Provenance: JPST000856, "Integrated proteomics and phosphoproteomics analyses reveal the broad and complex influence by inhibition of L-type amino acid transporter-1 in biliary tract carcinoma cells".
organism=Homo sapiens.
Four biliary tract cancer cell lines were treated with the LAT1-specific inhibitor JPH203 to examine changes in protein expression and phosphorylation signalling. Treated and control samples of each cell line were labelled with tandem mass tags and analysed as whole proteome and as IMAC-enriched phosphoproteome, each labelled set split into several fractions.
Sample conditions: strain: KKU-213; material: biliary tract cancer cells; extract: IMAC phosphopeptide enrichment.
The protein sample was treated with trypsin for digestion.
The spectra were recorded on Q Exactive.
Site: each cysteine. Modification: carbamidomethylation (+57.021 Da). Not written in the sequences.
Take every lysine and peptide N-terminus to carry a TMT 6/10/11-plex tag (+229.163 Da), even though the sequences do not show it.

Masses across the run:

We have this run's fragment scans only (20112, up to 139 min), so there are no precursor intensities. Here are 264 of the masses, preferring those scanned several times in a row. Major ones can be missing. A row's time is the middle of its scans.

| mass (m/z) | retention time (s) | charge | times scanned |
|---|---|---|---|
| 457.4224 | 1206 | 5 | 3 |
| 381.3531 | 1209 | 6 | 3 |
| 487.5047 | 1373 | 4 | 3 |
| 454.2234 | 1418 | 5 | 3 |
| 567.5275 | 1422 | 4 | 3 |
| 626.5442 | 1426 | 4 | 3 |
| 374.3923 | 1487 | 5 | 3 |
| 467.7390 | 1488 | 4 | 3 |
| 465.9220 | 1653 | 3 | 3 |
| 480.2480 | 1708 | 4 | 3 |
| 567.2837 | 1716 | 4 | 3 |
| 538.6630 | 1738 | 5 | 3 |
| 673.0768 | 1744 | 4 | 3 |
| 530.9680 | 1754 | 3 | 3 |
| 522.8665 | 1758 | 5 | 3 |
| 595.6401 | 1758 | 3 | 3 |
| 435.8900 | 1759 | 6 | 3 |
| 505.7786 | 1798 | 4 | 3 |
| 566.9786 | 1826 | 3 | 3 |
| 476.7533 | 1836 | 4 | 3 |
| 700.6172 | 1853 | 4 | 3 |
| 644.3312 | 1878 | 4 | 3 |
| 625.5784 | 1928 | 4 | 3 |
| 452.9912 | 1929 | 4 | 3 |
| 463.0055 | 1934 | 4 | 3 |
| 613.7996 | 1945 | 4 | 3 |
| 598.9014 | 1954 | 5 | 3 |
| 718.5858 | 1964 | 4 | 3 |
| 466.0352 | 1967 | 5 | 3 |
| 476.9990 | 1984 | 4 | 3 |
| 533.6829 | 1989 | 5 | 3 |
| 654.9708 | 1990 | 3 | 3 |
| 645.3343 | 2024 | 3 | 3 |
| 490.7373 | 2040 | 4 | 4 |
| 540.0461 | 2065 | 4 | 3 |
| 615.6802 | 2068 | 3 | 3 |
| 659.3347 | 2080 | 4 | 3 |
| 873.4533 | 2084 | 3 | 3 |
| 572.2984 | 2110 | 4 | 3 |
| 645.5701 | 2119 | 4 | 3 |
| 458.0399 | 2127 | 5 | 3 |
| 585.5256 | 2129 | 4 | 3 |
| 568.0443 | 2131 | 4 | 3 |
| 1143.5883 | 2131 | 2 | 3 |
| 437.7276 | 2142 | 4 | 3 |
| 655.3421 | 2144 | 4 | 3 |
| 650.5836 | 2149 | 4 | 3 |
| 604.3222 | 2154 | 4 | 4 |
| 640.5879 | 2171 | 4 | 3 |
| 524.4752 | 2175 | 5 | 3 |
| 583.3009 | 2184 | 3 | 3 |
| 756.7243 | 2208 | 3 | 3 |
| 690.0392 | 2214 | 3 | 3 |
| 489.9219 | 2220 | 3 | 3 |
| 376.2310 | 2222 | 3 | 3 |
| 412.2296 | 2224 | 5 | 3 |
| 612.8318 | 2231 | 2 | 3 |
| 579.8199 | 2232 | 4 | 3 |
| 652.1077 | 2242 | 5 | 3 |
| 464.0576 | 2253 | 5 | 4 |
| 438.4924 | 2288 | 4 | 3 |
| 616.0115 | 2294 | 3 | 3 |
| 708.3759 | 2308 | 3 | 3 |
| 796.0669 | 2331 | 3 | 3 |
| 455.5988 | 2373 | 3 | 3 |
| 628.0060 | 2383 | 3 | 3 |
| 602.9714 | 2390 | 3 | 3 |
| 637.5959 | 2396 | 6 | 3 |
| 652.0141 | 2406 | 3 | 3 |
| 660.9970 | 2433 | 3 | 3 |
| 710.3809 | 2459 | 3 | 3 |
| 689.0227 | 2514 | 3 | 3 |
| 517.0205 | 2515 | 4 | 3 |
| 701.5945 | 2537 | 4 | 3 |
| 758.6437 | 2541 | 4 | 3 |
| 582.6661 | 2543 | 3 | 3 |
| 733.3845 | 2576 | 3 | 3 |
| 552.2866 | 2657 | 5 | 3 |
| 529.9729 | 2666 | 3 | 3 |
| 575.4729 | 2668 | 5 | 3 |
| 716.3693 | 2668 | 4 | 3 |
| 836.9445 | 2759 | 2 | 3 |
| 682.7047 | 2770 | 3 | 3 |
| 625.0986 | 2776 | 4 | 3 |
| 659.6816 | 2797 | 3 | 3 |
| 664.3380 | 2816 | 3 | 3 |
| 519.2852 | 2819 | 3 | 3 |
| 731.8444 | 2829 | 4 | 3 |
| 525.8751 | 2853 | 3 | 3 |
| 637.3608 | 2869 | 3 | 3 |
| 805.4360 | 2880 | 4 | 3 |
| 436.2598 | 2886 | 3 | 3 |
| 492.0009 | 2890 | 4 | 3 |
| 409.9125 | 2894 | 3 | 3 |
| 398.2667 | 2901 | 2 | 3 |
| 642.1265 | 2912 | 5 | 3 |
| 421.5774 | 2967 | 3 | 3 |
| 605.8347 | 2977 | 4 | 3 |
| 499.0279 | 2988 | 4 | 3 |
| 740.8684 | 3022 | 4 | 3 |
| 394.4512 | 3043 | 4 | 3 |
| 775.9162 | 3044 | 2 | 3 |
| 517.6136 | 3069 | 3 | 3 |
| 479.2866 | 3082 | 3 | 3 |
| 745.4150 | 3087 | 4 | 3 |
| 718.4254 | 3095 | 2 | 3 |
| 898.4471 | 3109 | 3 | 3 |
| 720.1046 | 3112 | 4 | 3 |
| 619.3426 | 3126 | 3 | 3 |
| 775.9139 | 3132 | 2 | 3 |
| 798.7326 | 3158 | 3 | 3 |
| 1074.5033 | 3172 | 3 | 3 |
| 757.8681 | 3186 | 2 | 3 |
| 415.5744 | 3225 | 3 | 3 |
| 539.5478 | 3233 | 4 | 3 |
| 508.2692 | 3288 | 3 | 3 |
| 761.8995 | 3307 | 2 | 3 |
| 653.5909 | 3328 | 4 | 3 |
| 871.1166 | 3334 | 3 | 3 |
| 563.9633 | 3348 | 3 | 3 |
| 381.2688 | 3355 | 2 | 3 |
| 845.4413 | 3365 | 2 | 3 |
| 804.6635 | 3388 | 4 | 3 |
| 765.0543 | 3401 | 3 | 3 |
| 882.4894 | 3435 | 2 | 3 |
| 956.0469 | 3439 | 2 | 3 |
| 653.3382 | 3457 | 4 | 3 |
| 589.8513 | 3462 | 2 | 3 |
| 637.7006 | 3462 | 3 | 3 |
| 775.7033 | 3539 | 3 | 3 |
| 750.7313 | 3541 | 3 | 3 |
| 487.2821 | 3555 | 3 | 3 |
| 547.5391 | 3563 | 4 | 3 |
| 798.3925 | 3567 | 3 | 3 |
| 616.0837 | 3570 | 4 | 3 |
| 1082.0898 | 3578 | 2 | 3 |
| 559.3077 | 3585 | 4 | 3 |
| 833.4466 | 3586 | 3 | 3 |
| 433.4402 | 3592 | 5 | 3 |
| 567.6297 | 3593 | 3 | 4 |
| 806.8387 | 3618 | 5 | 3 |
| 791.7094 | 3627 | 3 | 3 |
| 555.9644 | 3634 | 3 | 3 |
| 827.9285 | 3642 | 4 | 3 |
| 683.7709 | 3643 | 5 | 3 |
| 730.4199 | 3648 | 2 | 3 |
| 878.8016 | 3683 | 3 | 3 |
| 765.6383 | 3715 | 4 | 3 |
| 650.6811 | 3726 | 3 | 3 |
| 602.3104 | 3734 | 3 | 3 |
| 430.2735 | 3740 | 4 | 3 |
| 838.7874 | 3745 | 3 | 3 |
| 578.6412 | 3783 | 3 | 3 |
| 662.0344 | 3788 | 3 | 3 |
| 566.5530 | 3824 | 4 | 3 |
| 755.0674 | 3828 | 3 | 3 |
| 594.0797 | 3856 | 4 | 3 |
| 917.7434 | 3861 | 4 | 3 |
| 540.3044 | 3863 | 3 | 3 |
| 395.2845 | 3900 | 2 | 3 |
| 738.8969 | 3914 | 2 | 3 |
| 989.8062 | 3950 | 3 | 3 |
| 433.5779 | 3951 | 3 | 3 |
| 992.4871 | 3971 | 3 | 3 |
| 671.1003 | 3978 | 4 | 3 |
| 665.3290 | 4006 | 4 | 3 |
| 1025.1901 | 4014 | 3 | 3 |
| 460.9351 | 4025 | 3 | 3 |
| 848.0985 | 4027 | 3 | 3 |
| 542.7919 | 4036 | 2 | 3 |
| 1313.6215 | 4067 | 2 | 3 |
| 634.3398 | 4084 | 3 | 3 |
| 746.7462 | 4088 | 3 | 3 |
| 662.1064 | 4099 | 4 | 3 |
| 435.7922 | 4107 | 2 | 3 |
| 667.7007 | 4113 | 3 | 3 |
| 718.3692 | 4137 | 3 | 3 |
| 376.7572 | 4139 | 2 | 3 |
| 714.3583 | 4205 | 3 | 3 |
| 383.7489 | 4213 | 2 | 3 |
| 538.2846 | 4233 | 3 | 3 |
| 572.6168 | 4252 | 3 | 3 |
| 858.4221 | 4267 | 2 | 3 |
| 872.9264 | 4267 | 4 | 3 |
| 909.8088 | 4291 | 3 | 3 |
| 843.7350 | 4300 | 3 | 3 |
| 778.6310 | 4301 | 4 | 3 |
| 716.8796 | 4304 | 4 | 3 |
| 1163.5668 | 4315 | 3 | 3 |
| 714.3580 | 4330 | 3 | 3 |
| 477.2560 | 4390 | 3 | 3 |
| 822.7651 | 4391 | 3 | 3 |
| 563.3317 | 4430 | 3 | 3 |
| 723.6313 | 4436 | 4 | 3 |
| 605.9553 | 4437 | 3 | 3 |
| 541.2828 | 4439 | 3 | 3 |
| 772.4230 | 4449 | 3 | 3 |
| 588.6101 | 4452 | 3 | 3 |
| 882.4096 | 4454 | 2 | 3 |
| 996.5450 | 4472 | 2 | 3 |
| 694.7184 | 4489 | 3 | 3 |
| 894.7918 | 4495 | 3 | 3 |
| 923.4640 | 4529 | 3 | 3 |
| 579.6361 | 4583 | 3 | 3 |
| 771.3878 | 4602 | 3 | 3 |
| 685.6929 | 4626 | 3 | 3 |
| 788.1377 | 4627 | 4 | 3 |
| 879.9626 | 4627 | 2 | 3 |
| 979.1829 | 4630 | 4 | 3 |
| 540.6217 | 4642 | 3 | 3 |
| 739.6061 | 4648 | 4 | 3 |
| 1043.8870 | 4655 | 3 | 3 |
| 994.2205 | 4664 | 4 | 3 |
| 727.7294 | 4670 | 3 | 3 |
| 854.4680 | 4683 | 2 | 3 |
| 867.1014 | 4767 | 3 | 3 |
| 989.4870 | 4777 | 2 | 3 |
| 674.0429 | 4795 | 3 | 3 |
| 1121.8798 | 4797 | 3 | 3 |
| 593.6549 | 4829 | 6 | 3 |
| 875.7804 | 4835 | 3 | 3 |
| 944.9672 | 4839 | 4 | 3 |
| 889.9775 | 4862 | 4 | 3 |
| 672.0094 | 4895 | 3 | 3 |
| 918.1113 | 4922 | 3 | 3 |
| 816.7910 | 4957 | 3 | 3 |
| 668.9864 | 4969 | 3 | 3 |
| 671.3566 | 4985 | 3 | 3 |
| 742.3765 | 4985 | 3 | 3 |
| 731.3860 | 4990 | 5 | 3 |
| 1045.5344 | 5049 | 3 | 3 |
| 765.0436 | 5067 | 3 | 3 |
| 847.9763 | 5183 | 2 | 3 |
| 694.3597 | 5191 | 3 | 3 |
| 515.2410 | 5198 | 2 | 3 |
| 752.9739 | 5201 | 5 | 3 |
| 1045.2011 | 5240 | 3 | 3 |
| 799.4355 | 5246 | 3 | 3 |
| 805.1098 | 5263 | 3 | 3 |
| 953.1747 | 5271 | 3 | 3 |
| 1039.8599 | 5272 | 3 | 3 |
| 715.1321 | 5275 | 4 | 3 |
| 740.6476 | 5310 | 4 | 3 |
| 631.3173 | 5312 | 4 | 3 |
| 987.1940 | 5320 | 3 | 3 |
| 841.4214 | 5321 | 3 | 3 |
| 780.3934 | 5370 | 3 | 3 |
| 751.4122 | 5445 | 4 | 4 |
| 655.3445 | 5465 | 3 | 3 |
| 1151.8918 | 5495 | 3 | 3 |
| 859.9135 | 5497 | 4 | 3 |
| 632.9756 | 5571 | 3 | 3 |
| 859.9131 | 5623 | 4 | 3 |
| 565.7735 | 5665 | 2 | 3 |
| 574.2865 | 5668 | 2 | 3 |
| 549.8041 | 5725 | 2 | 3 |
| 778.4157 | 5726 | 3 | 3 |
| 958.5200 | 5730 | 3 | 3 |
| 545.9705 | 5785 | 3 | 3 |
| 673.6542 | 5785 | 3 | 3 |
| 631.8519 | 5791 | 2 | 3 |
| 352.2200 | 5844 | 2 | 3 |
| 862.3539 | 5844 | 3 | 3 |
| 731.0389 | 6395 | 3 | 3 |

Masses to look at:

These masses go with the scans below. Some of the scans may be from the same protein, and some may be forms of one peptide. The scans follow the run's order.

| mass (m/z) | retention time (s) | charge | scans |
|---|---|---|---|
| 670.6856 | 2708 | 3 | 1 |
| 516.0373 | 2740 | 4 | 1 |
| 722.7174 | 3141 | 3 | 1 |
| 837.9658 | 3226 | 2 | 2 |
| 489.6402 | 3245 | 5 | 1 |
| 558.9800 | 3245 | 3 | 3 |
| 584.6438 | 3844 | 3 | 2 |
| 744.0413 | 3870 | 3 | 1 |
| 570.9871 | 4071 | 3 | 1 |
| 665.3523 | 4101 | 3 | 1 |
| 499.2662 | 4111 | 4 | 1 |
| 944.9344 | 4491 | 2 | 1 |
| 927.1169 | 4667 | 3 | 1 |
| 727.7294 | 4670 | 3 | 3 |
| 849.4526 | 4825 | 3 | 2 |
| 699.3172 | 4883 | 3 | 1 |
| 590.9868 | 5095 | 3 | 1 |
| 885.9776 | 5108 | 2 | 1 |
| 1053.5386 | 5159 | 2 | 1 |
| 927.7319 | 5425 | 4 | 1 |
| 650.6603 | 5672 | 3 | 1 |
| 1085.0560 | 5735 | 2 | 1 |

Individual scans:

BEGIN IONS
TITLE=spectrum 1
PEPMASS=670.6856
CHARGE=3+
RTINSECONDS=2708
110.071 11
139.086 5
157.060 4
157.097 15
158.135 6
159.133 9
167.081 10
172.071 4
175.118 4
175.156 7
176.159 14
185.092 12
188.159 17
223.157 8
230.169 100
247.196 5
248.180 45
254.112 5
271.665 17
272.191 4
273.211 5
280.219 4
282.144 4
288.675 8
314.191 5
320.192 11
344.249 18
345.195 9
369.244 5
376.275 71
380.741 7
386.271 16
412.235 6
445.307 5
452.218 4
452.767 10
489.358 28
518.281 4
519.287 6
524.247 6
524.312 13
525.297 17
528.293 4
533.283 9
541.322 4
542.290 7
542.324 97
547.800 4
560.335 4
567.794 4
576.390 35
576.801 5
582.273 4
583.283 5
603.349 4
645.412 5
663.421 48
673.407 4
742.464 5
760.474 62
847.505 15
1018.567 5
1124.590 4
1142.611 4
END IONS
Top hit: RSS(ph)PPSAGNSPSSLK
ID confidence: high
Competing matches: RS(ph)SPPSAGNSPSSLK [very low]
The peaks do not settle the modification site.
Protein: Krueppel-like factor 3 (KLF3, P57682)
Ions assigned, assuming the first: 157.10 internal PS-CO | 167.08 internal PS-H2O | 172.07 internal GN | 185.09 internal PS | 230.17 intact tag | 271.67 b3-H3PO4²⁺ | 282.14 internal PPS | 320.19 b4-H3PO4²⁺ | 376.28 y1 | 380.74 y5²⁺ | 386.27 b1 | 412.24 b6-H3PO4²⁺ | 445.31 a2 | 452.22 b6-H2O²⁺ | 489.36 y2 | 524.25 internal PPSAGN | 533.28 b9-H3PO4²⁺ | 542.32 b3-H3PO4 | 576.39 y3 | 576.80 b10-H3PO4²⁺ | 582.27 b9²⁺ | 645.41 y4-H2O | 663.42 y4 | 742.46 y5-H2O | 760.47 y5 | 847.51 y6 | 1018.57 y8

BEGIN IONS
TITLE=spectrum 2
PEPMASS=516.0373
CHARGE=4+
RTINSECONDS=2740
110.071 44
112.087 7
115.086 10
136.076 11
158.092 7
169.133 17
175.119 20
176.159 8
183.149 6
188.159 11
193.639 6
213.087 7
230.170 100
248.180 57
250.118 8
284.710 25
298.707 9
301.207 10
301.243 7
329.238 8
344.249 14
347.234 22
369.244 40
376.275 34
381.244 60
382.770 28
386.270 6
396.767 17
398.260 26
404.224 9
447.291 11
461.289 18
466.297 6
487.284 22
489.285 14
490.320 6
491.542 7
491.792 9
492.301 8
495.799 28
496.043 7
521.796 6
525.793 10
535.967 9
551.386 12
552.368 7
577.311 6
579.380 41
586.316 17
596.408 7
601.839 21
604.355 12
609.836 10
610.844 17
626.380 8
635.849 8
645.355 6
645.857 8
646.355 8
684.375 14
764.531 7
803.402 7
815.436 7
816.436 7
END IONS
Top hit: RPLPVES(ph)PDTQRK
ID confidence: very high
Protein: Krueppel-like factor 3 (KLF3, P57682)
Ions assigned: 112.09 R-NH3 immonium | 193.64 b1²⁺ | 230.17 intact tag | 298.71 b3²⁺ | 347.23 b4²⁺ | 376.28 y1 | 381.24 y4²⁺ | 386.27 b1 | 396.77 b5²⁺ | 461.29 b6²⁺ | 466.30 b2-NH3 | 487.28 y6²⁺ | 491.54 p-H3PO4⁴⁺ | 491.79 p-H3PO4⁴⁺ isotope | 495.80 b7-H3PO4²⁺ | 521.80 y7-H3PO4²⁺ | 579.38 b3-NH3 | 586.32 y8-H3PO4²⁺ | 596.41 b3 | 601.84 b9-H3PO4²⁺ | 635.85 y9-H3PO4²⁺ | 684.38 y10-H3PO4²⁺

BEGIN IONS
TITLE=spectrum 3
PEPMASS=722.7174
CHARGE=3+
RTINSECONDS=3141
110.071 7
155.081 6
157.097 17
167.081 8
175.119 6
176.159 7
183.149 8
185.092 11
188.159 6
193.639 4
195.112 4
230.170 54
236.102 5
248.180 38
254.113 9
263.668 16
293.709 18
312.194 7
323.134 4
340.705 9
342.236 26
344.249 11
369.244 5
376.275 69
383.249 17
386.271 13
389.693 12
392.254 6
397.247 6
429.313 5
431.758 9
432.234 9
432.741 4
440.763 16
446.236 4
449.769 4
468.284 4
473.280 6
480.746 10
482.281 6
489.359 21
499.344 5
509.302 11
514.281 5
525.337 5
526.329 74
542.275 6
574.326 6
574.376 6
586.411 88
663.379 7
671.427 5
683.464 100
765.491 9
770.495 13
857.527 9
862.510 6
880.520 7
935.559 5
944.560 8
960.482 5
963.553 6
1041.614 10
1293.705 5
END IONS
Top hit: RAS(ph)PGLSM(ox)PSSSPPIK
ID confidence: very high
Protein: Krueppel-like factor 3 (KLF3, P57682)
Ions assigned: 155.08 internal PG | 157.10 internal PS-CO | 167.08 internal PS-H2O | 185.09 internal PS | 193.64 b1²⁺ | 195.11 internal PP | 230.17 intact tag | 263.67 b3-H3PO4²⁺ | 293.71 y3²⁺ | 312.19 b4-H3PO4²⁺ | 340.71 b5-H3PO4²⁺ | 342.24 y4²⁺ | 376.28 y1 | 386.27 b1 | 389.69 b5²⁺ | 397.25 b6-H3PO4²⁺ | 429.31 a2 | 440.76 b7-H3PO4²⁺ | 446.24 b6²⁺ | 480.75 b7-H2O²⁺ | 489.36 y2 | 514.28 b8-H3PO4²⁺ | 526.33 b3-H3PO4 | 586.41 y3 | 683.46 y4 | 770.50 y5 | 857.53 y6 | 880.52 b7-H3PO4 | 944.56 y7 | 960.48 b7-H2O | 1041.61 y8

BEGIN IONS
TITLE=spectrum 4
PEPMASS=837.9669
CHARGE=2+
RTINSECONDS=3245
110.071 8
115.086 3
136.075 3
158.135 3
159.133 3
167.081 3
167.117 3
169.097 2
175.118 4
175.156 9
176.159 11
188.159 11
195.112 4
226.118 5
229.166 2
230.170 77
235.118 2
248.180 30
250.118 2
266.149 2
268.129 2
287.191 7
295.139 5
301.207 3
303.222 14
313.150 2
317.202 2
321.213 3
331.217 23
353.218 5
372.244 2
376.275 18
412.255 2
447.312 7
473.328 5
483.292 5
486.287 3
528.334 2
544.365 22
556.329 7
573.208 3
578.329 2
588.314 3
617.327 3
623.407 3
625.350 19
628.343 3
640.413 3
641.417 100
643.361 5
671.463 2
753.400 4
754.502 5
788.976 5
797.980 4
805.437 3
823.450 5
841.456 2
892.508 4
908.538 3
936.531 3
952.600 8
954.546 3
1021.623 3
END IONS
Top hit: TPQS(ph)PTLPPAK
ID confidence: high
Competing matches: TPQSPT(ph)LPPAK [very low]
The peaks do not settle the modification site.
Protein: Coxsackievirus and adenovirus receptor (CXADR, P78310)
Ions assigned, assuming the first: 167.12 internal PP-CO | 169.10 internal PA | 195.11 internal PP | 226.12 internal PQ | 230.17 intact tag | 266.15 internal PPA | 303.22 a1 | 331.22 b1 | 376.28 y1 | 447.31 y2 | 528.33 a3 | 544.37 y3 | 556.33 b3 | 623.41 y4-H2O | 625.35 b4-H3PO4 | 641.42 y4 | 754.50 y5 | 788.98 p-H3PO4²⁺ | 823.45 b6-H3PO4 | 936.53 b7-H3PO4 | 952.60 y7 | 1021.62 y8-H3PO4

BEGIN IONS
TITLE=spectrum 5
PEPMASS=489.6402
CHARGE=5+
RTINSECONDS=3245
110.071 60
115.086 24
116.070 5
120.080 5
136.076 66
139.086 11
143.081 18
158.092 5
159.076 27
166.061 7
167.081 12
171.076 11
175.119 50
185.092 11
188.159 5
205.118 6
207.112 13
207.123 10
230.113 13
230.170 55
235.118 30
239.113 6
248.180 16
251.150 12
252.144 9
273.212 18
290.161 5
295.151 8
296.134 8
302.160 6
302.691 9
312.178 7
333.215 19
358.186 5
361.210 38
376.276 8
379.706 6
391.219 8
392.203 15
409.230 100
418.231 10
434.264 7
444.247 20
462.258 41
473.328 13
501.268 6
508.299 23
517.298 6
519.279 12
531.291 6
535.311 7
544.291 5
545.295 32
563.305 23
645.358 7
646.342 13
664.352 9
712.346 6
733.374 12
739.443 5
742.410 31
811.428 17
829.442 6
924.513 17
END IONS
Top hit: MTTTSAAAYGTHLS(ph)PHVPHR
ID confidence: very high
Protein: Integrin beta-4 (ITGB4, P16144)
Ions assigned: 110.07 H immonium | 115.09 internal AA-CO | 136.08 Y immonium | 143.08 internal AA | 158.09 y1-NH3 | 159.08 internal SA | 175.12 y1 | 205.12 y3²⁺ | 207.12 internal PH-CO | 230.11 internal SAA | 230.17 intact tag | 235.12 internal PH | 239.11 internal TH | 251.15 internal HL | 295.15 y2-NH3 | 296.13 internal GTH | 312.18 y2 | 333.22 a1 | 361.21 b1 | 391.22 y3-H2O | 392.20 y3-NH3 | 409.23 y3 | 434.26 a2 | 444.25 b2-H2O | 462.26 b2 | 508.30 y4 | 531.29 y9-H3PO4²⁺ | 535.31 a3 | 545.30 b3-H2O | 563.31 b3 | 645.36 y5 | 646.34 b4-H2O | 664.35 b4 | 733.37 b5-H2O | 742.41 y6 | 811.43 y7-H3PO4 | 924.51 y8-H3PO4

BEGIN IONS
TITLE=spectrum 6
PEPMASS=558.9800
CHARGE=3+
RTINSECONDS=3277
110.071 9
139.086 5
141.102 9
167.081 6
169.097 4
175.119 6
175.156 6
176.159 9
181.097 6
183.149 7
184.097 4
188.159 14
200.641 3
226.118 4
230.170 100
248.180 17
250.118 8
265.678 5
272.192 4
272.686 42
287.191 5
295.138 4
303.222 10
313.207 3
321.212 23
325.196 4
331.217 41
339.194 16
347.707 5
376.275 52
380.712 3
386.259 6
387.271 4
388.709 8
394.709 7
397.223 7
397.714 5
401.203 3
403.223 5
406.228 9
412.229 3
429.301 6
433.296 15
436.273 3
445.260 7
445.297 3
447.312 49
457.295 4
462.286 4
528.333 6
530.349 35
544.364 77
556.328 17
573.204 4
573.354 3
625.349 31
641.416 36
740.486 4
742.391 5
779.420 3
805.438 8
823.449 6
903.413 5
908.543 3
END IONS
Same neutral mass as scan 4, at another charge. Recurring here: that scan's b1, b3, y1, y2, y3 and y4.
Top hit: TPQS(ph)PTLPPAK
ID confidence: very high
Protein: Coxsackievirus and adenovirus receptor (CXADR, P78310)
Ions assigned: 141.10 internal PA-CO | 169.10 internal PA | 226.12 internal PQ | 230.17 intact tag | 272.69 y3²⁺ | 303.22 a1 | 321.21 y4²⁺ | 331.22 b1 | 376.28 y1 | 429.30 y2-H2O | 447.31 y2 | 528.33 a3 | 544.36 y3 | 556.33 b3 | 625.35 b4-H3PO4 | 641.42 y4 | 823.45 b6-H3PO4 | 903.41 b6-H2O

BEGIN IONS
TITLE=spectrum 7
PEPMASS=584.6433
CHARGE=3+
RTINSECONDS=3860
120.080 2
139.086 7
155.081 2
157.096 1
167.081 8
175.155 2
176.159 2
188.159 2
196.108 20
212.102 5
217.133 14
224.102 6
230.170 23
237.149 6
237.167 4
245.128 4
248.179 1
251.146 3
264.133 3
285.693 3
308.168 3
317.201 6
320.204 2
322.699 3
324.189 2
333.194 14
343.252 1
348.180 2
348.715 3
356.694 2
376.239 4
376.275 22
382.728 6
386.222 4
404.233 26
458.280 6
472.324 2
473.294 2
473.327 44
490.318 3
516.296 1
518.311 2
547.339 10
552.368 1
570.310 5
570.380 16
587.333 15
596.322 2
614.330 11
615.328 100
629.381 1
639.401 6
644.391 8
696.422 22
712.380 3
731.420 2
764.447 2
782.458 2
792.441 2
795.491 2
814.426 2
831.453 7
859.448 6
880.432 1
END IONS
Top hit: SSPNPFVGS(ph)PPK
ID confidence: very high
Protein: Disabled homolog 2 (DAB2, P98082)
Ions assigned: 120.08 F immonium | 157.10 internal VG | 212.10 internal PN | 217.13 internal PF-CO | 230.17 intact tag | 237.17 y2²⁺ | 245.13 internal PF | 285.69 y3²⁺ | 317.20 b1 | 320.20 y4-H3PO4²⁺ | 348.72 y5-H3PO4²⁺ | 376.24 a2 | 376.28 y1 | 386.22 b2-H2O | 404.23 b2 | 473.29 a3 | 473.33 y2 | 552.37 y3-H2O | 570.38 y3 | 587.33 a4 | 615.33 b4 | 639.40 y4-H3PO4 | 696.42 y5-H3PO4 | 712.38 b5 | 795.49 y6-H3PO4 | 831.45 a6 | 859.45 b6

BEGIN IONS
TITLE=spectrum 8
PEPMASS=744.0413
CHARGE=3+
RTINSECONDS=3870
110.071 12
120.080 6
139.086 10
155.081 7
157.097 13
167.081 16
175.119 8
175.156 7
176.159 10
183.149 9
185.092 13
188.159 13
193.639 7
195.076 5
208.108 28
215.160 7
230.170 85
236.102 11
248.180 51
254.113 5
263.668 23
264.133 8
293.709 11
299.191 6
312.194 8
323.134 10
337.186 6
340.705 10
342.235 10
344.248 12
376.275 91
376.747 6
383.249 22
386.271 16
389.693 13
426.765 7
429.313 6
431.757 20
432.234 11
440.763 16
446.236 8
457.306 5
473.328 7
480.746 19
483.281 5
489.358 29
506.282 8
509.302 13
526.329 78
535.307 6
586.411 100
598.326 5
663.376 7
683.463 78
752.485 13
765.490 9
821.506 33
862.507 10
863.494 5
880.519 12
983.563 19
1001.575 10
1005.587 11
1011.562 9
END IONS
Compared with scan 3, this peptide measures about 63.97 Da heavier. The peaks in common include scan 3's b5²⁺, b6²⁺, y1, y2, y3, y3²⁺, y4 and y4²⁺.
Top hit: RAS(ph)PGLSMPSSS(ph)PPIK
ID confidence: high
Protein: Krueppel-like factor 3 (KLF3, P57682)
Ions assigned: 155.08 internal PG | 157.10 internal PS-CO | 167.08 internal PS-H2O | 185.09 internal PS | 193.64 b1²⁺ | 230.17 intact tag | 263.67 b3-H3PO4²⁺ | 293.71 y3²⁺ | 312.19 b4-H3PO4²⁺ | 340.71 b5-H3PO4²⁺ | 342.24 y4²⁺ | 376.28 y1 | 376.75 y5-H3PO4²⁺ | 386.27 b1 | 389.69 b5²⁺ | 429.31 a2 | 440.76 b7-H3PO4²⁺ | 446.24 b6²⁺ | 457.31 b2 | 480.75 b7-H2O²⁺ | 489.36 y2 | 506.28 b8-H3PO4²⁺ | 526.33 b3-H3PO4 | 586.41 y3 | 598.33 b10-H3PO4²⁺ | 683.46 y4 | 752.49 y5-H3PO4 | 880.52 b7-H3PO4 | 1011.56 b8-H3PO4

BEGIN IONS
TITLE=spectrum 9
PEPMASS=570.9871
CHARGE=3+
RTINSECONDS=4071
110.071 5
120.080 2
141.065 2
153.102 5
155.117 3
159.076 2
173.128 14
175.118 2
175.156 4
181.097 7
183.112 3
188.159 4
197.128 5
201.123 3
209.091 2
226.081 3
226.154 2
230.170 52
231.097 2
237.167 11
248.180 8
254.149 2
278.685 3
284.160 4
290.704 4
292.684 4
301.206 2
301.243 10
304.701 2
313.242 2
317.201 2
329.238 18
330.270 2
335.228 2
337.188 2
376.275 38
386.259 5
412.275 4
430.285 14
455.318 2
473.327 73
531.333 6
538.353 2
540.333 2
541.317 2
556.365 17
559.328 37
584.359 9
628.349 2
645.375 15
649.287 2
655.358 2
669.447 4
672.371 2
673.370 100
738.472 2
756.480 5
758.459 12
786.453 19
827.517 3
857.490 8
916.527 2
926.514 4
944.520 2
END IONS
Top hit: VTENLASLT(ph)PK
ID confidence: very high
Protein: Splicing factor ESS-2 homolog (ESS2, Q96DF8)
Ions assigned: 141.07 internal AS-H2O | 159.08 internal AS | 173.13 internal SL-CO | 183.11 internal SL-H2O | 201.12 internal SL | 230.17 intact tag | 231.10 internal TE | 237.17 y2²⁺ | 278.69 y3-H3PO4²⁺ | 301.24 a1 | 329.24 b1 | 335.23 y4-H3PO4²⁺ | 376.28 y1 | 412.28 b2-H2O | 430.29 b2 | 455.32 y2-H2O | 473.33 y2 | 531.33 a3 | 541.32 b3-H2O | 556.37 y3-H3PO4 | 559.33 b3 | 645.38 a4 | 655.36 b4-H2O | 669.45 y4-H3PO4 | 673.37 b4 | 756.48 y5-H3PO4 | 758.46 a5 | 786.45 b5 | 827.52 y6-H3PO4 | 857.49 b6 | 916.53 a7 | 926.51 b7-H2O | 944.52 b7

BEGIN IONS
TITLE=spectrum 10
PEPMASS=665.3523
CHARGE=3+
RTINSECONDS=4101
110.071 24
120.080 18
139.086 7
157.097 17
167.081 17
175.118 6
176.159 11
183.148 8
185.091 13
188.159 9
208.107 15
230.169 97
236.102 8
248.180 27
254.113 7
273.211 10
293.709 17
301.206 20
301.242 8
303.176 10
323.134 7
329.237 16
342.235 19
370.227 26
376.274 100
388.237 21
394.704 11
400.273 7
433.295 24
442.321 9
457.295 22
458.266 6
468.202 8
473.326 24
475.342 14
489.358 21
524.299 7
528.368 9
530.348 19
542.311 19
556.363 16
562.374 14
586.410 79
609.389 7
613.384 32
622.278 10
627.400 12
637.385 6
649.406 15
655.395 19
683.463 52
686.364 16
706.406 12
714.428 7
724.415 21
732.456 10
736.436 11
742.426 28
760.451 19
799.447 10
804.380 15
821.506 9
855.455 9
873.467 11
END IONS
Compared with scan 8, this peptide measures about 236.07 Da lighter. Shared peaks include scan 8's y1, y2, y3, y3²⁺, y4 and y4²⁺.
Top hit: ASPGLSMPSSS(ph)PPIK
ID confidence: low
Competing matches: ASPGLSMPS(ph)SSPPIK [very low]; ASPGLSMPSS(ph)SPPIK [very low]
The peaks do not settle the modification site.
Protein: Krueppel-like factor 3 (KLF3, P57682)
Ions assigned, assuming the first: 157.10 internal SP-CO | 167.08 internal SP-H2O | 185.09 internal SP | 230.17 intact tag | 273.21 a1 | 293.71 y3²⁺ | 301.21 b1 | 342.24 y4²⁺ | 370.23 b2-H2O | 376.27 y1 | 388.24 b2 | 457.30 a3 | 489.36 y2 | 524.30 b4-H2O | 542.31 b4 | 586.41 y3 | 627.40 a5 | 637.39 b5-H2O | 655.40 b5 | 683.46 y4 | 714.43 a6 | 724.42 b6-H2O | 742.43 b6 | 855.46 b7-H2O | 873.47 b7

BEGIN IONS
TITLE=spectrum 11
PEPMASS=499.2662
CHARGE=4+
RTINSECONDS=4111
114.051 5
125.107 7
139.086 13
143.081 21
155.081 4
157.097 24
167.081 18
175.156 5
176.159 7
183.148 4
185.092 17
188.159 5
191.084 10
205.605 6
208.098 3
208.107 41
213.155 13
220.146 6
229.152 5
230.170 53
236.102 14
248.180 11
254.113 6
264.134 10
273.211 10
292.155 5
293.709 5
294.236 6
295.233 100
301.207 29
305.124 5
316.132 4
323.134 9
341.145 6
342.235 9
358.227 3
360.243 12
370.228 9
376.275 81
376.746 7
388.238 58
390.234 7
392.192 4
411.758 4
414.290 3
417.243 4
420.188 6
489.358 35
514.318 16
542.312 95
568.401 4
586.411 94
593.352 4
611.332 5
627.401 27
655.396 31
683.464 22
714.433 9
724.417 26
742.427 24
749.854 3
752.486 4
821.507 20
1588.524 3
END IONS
Against scan 8, this peptide measures about 236.07 Da lighter. Recurring here: that scan's y1, y2, y3, y3²⁺, y4 and y4²⁺.
Top hit: ASPGLSMPSSS(ph)PPIK
ID confidence: high
Protein: Krueppel-like factor 3 (KLF3, P57682)
Ions assigned: 155.08 internal PG | 157.10 internal SP-CO | 167.08 internal SP-H2O | 185.09 internal SP | 230.17 intact tag | 273.21 a1 | 293.71 y3²⁺ | 301.21 b1 | 316.13 internal SMP | 342.24 y4²⁺ | 360.24 a2 | 370.23 b2-H2O | 376.28 y1 | 376.75 y5-H3PO4²⁺ | 388.24 b2 | 489.36 y2 | 514.32 a4 | 542.31 b4 | 568.40 y3-H2O | 586.41 y3 | 627.40 a5 | 655.40 b5 | 683.46 y4 | 714.43 a6 | 724.42 b6-H2O | 742.43 b6 | 752.49 y5-H3PO4

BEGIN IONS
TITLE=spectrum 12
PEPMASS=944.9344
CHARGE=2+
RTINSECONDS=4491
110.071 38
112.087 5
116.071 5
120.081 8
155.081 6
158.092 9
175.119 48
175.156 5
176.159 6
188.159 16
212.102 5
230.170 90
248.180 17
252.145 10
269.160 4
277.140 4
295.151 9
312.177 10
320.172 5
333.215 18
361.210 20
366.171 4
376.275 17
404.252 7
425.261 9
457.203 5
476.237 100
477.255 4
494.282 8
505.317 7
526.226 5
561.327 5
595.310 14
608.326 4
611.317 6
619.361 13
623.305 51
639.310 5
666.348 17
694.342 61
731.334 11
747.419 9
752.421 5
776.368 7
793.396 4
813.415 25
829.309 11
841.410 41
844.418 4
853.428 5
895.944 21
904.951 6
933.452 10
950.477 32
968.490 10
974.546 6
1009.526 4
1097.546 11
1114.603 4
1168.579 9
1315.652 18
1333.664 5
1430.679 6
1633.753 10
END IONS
Top hit: MDFAFPGSTNS(ph)LHR
ID confidence: high
Protein: Integrin beta-4 (ITGB4, P16144)
Ions assigned: 110.07 H immonium | 112.09 R-NH3 immonium | 120.08 F immonium | 155.08 internal PG | 158.09 y1-NH3 | 175.12 y1 | 230.17 intact tag | 295.15 y2-NH3 | 312.18 y2 | 333.22 a1 | 361.21 b1 | 425.26 y3 | 457.20 internal PGSTN | 476.24 b2 | 494.28 y4-H3PO4 | 595.31 a3 | 608.33 y5-H3PO4 | 623.31 b3 | 666.35 a4 | 694.34 b4 | 813.42 a5 | 841.41 b5 | 853.43 y8-H3PO4 | 895.94 p-H3PO4²⁺ | 950.48 y9-H3PO4 | 1097.55 y10-H3PO4 | 1168.58 y11-H3PO4 | 1315.65 y12-H3PO4 | 1430.68 y13-H3PO4

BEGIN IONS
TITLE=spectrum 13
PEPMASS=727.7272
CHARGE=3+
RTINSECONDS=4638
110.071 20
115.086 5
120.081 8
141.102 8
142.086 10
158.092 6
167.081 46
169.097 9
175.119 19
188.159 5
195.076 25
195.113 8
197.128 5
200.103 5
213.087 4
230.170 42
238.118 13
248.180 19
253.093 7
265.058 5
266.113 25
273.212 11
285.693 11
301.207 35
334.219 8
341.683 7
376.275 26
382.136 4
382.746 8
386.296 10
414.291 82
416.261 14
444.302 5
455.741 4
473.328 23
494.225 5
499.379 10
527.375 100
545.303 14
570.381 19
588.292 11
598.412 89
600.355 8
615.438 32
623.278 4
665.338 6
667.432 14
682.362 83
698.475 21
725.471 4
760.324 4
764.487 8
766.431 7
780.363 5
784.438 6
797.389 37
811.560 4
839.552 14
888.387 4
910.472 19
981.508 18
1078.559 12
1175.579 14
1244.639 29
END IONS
Top hit: ALIAQLPS(ph)PAIDHEQLR
ID confidence: very high
Protein: Microtubule-actin cross-linking factor 1, isoforms 6/7 (MACF1, O94854)
Ions assigned: 110.07 H immonium | 141.10 internal PA-CO | 158.09 y1-NH3 | 169.10 internal PA | 175.12 y1 | 200.10 internal AQ | 230.17 intact tag | 253.09 internal DH | 265.06 internal PS(ph) | 273.21 a1 | 301.21 b1 | 341.68 y5²⁺ | 382.14 internal DHE | 386.30 a2 | 414.29 b2 | 416.26 y3 | 455.74 y7²⁺ | 499.38 a3 | 527.38 b3 | 545.30 y4 | 598.41 b4 | 623.28 y10²⁺ | 665.34 y5-NH3 | 682.36 y5 | 780.36 y6-NH3 | 797.39 y6 | 811.56 a6 | 839.55 b6 | 910.47 y7 | 981.51 y8 | 1078.56 y9 | 1244.64 y11-H3PO4

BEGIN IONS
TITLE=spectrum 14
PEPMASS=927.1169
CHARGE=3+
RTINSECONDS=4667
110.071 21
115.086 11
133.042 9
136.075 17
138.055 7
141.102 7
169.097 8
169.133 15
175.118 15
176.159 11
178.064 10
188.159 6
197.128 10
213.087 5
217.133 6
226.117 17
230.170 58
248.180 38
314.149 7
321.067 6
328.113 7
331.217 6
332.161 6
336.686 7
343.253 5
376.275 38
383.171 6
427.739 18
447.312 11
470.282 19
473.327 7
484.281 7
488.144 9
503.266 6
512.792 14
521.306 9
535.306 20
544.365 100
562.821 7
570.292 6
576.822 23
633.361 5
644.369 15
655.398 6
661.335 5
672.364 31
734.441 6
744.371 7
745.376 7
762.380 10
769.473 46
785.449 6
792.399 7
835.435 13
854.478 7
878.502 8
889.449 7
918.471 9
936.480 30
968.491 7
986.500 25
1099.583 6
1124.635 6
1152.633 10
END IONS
Top hit: TFGHLS(ph)LGQICCPDDPQPAK
ID confidence: very high
Protein: Microtubule-actin cross-linking factor 1, isoforms 6/7 (MACF1, O94854)
Ions assigned: 110.07 H immonium | 133.04 C(cam) immonium | 141.10 internal PA-CO | 169.10 internal PA | 213.09 internal PD | 226.12 internal PQ | 230.17 intact tag | 321.07 internal CC | 328.11 internal PDD | 331.22 b1 | 336.69 b4²⁺ | 376.28 y1 | 427.74 b6-H3PO4²⁺ | 447.31 y2 | 484.28 b7-H3PO4²⁺ | 488.14 internal CPDD | 512.79 b8-H3PO4²⁺ | 535.31 b3 | 544.37 y3 | 576.82 b9-H3PO4²⁺ | 633.36 b10-H3PO4²⁺ | 644.37 a4 | 655.40 y4-NH3 | 672.36 b4 | 769.47 y5 | 785.45 b5 | 1152.63 b9-H3PO4

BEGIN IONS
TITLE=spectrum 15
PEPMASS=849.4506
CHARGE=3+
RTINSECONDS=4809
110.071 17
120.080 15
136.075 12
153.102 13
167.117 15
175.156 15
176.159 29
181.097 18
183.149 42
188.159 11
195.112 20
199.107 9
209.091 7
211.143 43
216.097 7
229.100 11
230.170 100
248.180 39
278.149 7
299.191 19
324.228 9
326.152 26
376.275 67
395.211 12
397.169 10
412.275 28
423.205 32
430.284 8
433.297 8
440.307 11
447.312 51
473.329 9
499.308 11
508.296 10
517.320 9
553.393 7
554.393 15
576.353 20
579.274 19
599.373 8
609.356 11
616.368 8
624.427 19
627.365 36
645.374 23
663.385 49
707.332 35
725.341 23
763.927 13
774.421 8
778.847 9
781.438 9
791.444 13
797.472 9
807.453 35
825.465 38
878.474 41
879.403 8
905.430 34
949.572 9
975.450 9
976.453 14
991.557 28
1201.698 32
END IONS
Top hit: S(ph)LSQPTPPPMPILSQSEAK
ID confidence: very high
Protein: Microtubule-actin cross-linking factor 1, isoforms 6/7 (MACF1, O94854)
Ions assigned: 167.12 internal PP-CO | 181.10 internal PT-H2O | 183.15 internal PI-CO | 195.11 internal PP | 199.11 internal PT | 211.14 internal PI | 216.10 internal SQ | 229.10 internal PM | 230.17 intact tag | 324.23 internal PIL | 326.15 internal PPM | 376.28 y1 | 397.17 b1 | 412.28 b2-H3PO4 | 423.21 internal PPPM | 430.28 y2-NH3 | 447.31 y2 | 499.31 b3-H3PO4 | 576.35 y3 | 579.27 b3-H2O | 627.37 b4-H3PO4 | 645.37 y4-H2O | 663.39 y4 | 707.33 b4-H2O | 725.34 b4 | 763.93 y12²⁺ | 774.42 y5-NH3 | 791.44 y5 | 825.47 b6-H3PO4 | 878.47 y6 | 905.43 b6-H2O | 991.56 y7 | 1201.70 y9

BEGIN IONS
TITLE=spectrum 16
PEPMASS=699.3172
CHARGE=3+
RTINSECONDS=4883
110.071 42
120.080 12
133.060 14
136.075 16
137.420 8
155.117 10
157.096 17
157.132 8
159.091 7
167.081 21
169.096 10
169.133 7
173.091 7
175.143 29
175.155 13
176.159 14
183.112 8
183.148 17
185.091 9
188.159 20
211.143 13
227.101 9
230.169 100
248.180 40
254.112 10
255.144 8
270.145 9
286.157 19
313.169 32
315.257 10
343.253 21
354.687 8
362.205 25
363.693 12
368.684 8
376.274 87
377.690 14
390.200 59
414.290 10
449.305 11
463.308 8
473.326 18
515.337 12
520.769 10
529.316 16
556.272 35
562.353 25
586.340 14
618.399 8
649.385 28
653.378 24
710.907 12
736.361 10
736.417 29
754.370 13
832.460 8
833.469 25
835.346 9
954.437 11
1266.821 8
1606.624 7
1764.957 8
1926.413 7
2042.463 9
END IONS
Top hit: no reliable match

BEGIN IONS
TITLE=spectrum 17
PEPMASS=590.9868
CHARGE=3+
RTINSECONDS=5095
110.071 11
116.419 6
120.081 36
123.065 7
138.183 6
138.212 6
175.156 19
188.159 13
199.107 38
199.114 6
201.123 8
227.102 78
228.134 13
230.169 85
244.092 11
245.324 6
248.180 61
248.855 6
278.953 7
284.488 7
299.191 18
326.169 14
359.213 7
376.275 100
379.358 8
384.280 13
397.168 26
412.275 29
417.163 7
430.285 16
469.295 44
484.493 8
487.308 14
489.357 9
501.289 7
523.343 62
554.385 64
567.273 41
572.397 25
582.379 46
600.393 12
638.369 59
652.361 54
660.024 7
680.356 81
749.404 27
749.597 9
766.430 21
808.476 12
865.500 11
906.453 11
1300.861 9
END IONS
Top hit: S(ph)IGIPEVQDFK
ID confidence: very high
Protein: Microtubule-actin cross-linking factor 1, isoforms 6/7 (MACF1, O94854)
Ions assigned: 120.08 F immonium | 199.11 internal PE-CO | 227.10 internal PE | 228.13 internal VQ | 230.17 intact tag | 244.09 internal QD | 326.17 internal PEV | 376.28 y1 | 397.17 b1 | 412.28 b2-H3PO4 | 469.30 b3-H3PO4 | 523.34 y2 | 567.27 b3 | 582.38 b4-H3PO4 | 638.37 y3 | 652.36 a4 | 680.36 b4 | 749.40 y4-NH3 | 766.43 y4 | 808.48 b6-H3PO4 | 865.50 y5 | 906.45 b6

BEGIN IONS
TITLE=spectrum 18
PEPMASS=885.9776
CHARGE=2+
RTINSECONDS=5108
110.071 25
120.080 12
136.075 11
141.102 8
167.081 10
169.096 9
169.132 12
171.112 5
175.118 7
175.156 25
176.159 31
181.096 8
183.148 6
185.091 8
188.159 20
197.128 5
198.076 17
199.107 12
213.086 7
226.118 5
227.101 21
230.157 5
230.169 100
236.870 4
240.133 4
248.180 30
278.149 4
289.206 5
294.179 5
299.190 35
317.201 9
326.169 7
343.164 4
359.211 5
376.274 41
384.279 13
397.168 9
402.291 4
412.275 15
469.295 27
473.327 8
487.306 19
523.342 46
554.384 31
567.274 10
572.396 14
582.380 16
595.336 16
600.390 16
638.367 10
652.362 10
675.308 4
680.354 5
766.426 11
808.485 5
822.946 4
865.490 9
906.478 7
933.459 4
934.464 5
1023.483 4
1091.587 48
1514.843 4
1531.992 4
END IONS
Same neutral mass as scan 17, at another charge and at about the same time. Shared peaks include scan 17's b1, b3, b4, y1, y2, y3, y4 and y5.
Top hit: S(ph)IGIPEVQDFK
ID confidence: very high
Protein: Microtubule-actin cross-linking factor 1, isoforms 6/7 (MACF1, O94854)
Ions assigned: 120.08 F immonium | 230.17 intact tag | 326.17 internal PEV | 376.27 y1 | 397.17 b1 | 412.28 b2-H3PO4 | 469.30 b3-H3PO4 | 523.34 y2 | 567.27 b3 | 582.38 b4-H3PO4 | 638.37 y3 | 652.36 a4 | 680.35 b4 | 766.43 y4 | 865.49 y5 | 1091.59 y7

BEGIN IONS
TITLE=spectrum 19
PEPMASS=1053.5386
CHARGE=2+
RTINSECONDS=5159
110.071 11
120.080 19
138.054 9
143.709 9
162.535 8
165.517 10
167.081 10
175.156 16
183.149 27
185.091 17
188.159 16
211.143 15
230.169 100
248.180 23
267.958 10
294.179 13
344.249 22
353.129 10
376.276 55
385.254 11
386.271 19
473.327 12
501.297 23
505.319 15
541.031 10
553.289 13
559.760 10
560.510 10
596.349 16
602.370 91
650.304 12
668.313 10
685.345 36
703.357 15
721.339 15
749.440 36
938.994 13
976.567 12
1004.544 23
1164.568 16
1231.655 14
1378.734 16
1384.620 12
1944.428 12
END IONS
Top hit: RDSDS(ph)FLNIFPEK
ID confidence: high
Competing matches: RDS(ph)DSFLNIFPEK [very low]
The peaks do not settle the modification site.
Protein: Microtubule-actin cross-linking factor 1, isoforms 6/7 (MACF1, O94854)
Ions assigned, assuming the first: 120.08 F immonium | 230.17 intact tag | 376.28 y1 | 386.27 b1 | 501.30 b2 | 505.32 y2 | 602.37 y3 | 685.35 b4-H2O | 703.36 b4 | 749.44 y4 | 976.57 y6 | 1004.54 p-H3PO4²⁺

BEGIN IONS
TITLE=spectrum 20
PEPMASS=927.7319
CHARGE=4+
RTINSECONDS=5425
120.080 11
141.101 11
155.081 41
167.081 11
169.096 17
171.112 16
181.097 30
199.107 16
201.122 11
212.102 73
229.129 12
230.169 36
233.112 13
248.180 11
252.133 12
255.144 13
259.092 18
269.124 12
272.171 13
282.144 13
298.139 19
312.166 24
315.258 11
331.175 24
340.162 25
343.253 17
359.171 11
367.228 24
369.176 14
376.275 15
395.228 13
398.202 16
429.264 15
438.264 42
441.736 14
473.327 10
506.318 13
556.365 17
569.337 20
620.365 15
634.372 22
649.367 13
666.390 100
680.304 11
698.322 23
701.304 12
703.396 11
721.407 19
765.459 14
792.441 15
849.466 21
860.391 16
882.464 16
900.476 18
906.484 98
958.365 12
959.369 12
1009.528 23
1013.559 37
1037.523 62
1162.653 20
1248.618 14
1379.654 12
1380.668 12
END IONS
Top hit: HAPTYTIPLS(ph)PVLS(ph)PTLPAEAPTAQVPPSLPR
ID confidence: moderate
Competing matches: HAPTYTIPLS(ph)PVLSPT(ph)LPAEAPTAQVPPSLPR [very low]
The peaks do not settle the modification site.
Protein: mRNA-decapping enzyme 1A (DCP1A, Q9NPI6)
Ions assigned, assuming the first: 230.17 intact tag | 255.14 y2-NH3 | 272.17 y2 | 282.14 internal PPS | 298.14 internal PAE | 367.23 b1 | 369.18 internal PAEA | 395.23 internal PPSL | 398.20 internal PTAQ | 438.26 b2 | 441.74 b6-H2O²⁺ | 569.34 y5 | 649.37 y6-NH3 | 666.39 y6 | 765.46 y7 | 882.46 b6-H2O | 900.48 b6 | 1013.56 b7 | 1162.65 y11

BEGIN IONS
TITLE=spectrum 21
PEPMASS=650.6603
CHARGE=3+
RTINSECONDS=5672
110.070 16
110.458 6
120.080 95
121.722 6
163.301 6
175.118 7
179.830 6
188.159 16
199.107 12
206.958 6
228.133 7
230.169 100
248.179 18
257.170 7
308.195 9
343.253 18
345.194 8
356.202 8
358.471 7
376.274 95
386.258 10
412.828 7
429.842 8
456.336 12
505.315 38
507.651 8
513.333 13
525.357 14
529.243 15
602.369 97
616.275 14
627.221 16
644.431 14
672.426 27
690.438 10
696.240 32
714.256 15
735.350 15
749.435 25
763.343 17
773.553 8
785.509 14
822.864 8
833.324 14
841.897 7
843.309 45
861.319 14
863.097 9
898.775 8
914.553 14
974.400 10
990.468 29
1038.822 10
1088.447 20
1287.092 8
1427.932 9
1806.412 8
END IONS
Against scan 19, the neutral mass is about 156.10 Da lighter. The peaks in common include scan 19's y1, y2, y3 and y4. Shifted by that mass: that scan's b2 to 345.19 (b1 here).
Top hit: DS(ph)DSFLNIFPEK
ID confidence: very high
Protein: Microtubule-actin cross-linking factor 1, isoforms 6/7 (MACF1, O94854)
Ions assigned: 120.08 F immonium | 228.13 internal LN | 230.17 intact tag | 345.19 b1 | 376.27 y1 | 505.32 y2 | 529.24 b3-H3PO4 | 602.37 y3 | 616.28 b4-H3PO4 | 627.22 b3 | 696.24 b4-H2O | 714.26 b4 | 749.44 y4 | 763.34 b5-H3PO4 | 833.32 a5 | 843.31 b5-H2O | 861.32 b5 | 974.40 b6 | 990.47 b7-H3PO4 | 1088.45 b7

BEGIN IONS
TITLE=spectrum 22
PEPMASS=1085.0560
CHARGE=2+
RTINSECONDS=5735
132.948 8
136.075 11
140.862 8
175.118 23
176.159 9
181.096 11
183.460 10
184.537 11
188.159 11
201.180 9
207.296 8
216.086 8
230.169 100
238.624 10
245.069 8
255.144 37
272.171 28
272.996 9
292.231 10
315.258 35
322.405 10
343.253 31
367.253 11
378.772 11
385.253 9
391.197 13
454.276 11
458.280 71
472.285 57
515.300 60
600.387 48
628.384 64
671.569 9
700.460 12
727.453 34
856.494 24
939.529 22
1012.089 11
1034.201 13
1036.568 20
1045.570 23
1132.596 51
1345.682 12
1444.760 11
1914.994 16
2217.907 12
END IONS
Top hit: LDGLVET(ph)PTGYIESLPR
ID confidence: very high
Protein: Nucleosome assembly protein 1-like 1 (NAP1L1, P55209)
Ions assigned: 136.08 Y immonium | 175.12 y1 | 230.17 intact tag | 255.14 y2-NH3 | 272.17 y2 | 315.26 a1 | 343.25 b1 | 385.25 y3 | 454.28 y4-H2O | 458.28 b2 | 472.29 y4 | 515.30 b3 | 600.39 a4 | 628.38 b4 | 727.45 b5 | 856.49 b6 | 939.53 b7-H3PO4 | 1132.60 y10

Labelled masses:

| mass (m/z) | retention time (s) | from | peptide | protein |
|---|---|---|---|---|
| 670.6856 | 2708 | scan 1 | RSS(ph)PPSAGNSPSSLK (site uncertain) | KLF3 |
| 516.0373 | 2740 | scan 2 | RPLPVES(ph)PDTQRK | KLF3 |
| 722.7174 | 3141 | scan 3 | RAS(ph)PGLSM(ox)PSSSPPIK | KLF3 |
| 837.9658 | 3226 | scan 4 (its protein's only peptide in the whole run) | TPQS(ph)PTLPPAK (site uncertain) | CXADR (rests on one peptide) |
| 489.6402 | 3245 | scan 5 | MTTTSAAAYGTHLS(ph)PHVPHR | ITGB4 |
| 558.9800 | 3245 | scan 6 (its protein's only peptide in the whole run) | TPQS(ph)PTLPPAK | CXADR (rests on one peptide) |
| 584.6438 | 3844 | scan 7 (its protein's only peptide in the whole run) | SSPNPFVGS(ph)PPK | DAB2 (rests on one peptide) |
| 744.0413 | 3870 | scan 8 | RAS(ph)PGLSMPSSS(ph)PPIK | KLF3 |
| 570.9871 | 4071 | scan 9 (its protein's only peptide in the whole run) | VTENLASLT(ph)PK | ESS2 (rests on one peptide) |
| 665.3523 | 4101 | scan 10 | ASPGLSMPSSS(ph)PPIK (site uncertain) | KLF3 |
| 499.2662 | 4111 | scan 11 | ASPGLSMPSSS(ph)PPIK | KLF3 |
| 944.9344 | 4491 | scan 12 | MDFAFPGSTNS(ph)LHR | ITGB4 |
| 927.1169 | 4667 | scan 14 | TFGHLS(ph)LGQICCPDDPQPAK | MACF1 |
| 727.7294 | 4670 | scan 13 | ALIAQLPS(ph)PAIDHEQLR | MACF1 |
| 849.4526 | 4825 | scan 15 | S(ph)LSQPTPPPMPILSQSEAK | MACF1 |
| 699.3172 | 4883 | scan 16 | not assigned | - |
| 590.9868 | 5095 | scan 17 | S(ph)IGIPEVQDFK | MACF1 |
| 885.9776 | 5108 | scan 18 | S(ph)IGIPEVQDFK | MACF1 |
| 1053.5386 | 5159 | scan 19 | RDSDS(ph)FLNIFPEK (site uncertain) | MACF1 |
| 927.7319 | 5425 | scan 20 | HAPTYTIPLS(ph)PVLS(ph)PTLPAEAPTAQVPPSLPR (site uncertain) | DCP1A |
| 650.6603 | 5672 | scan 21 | DS(ph)DSFLNIFPEK | MACF1 |
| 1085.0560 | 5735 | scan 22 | LDGLVET(ph)PTGYIESLPR | NAP1L1 |

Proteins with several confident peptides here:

- Scans 1, 2, 3, 8, 10 and 11: 4 peptides of Krueppel-like factor 3 (KLF3, P57682). These scans cover residues 69-83, 90-105 and 244-256 of its 345 residues.
- Scans 5 and 12: 2 peptides of Integrin beta-4 (ITGB4, P16144). These scans cover residues 1447-1480 of its 1822 residues.
- Scans 13, 14, 15, 17, 18, 19 and 21: 6 peptides of Microtubule-actin cross-linking factor 1, isoforms 6/7 (MACF1, O94854). These scans cover residues 200-210, 385-404, 800-812, 1928-1944 and 3094-3112 of its 3515 residues.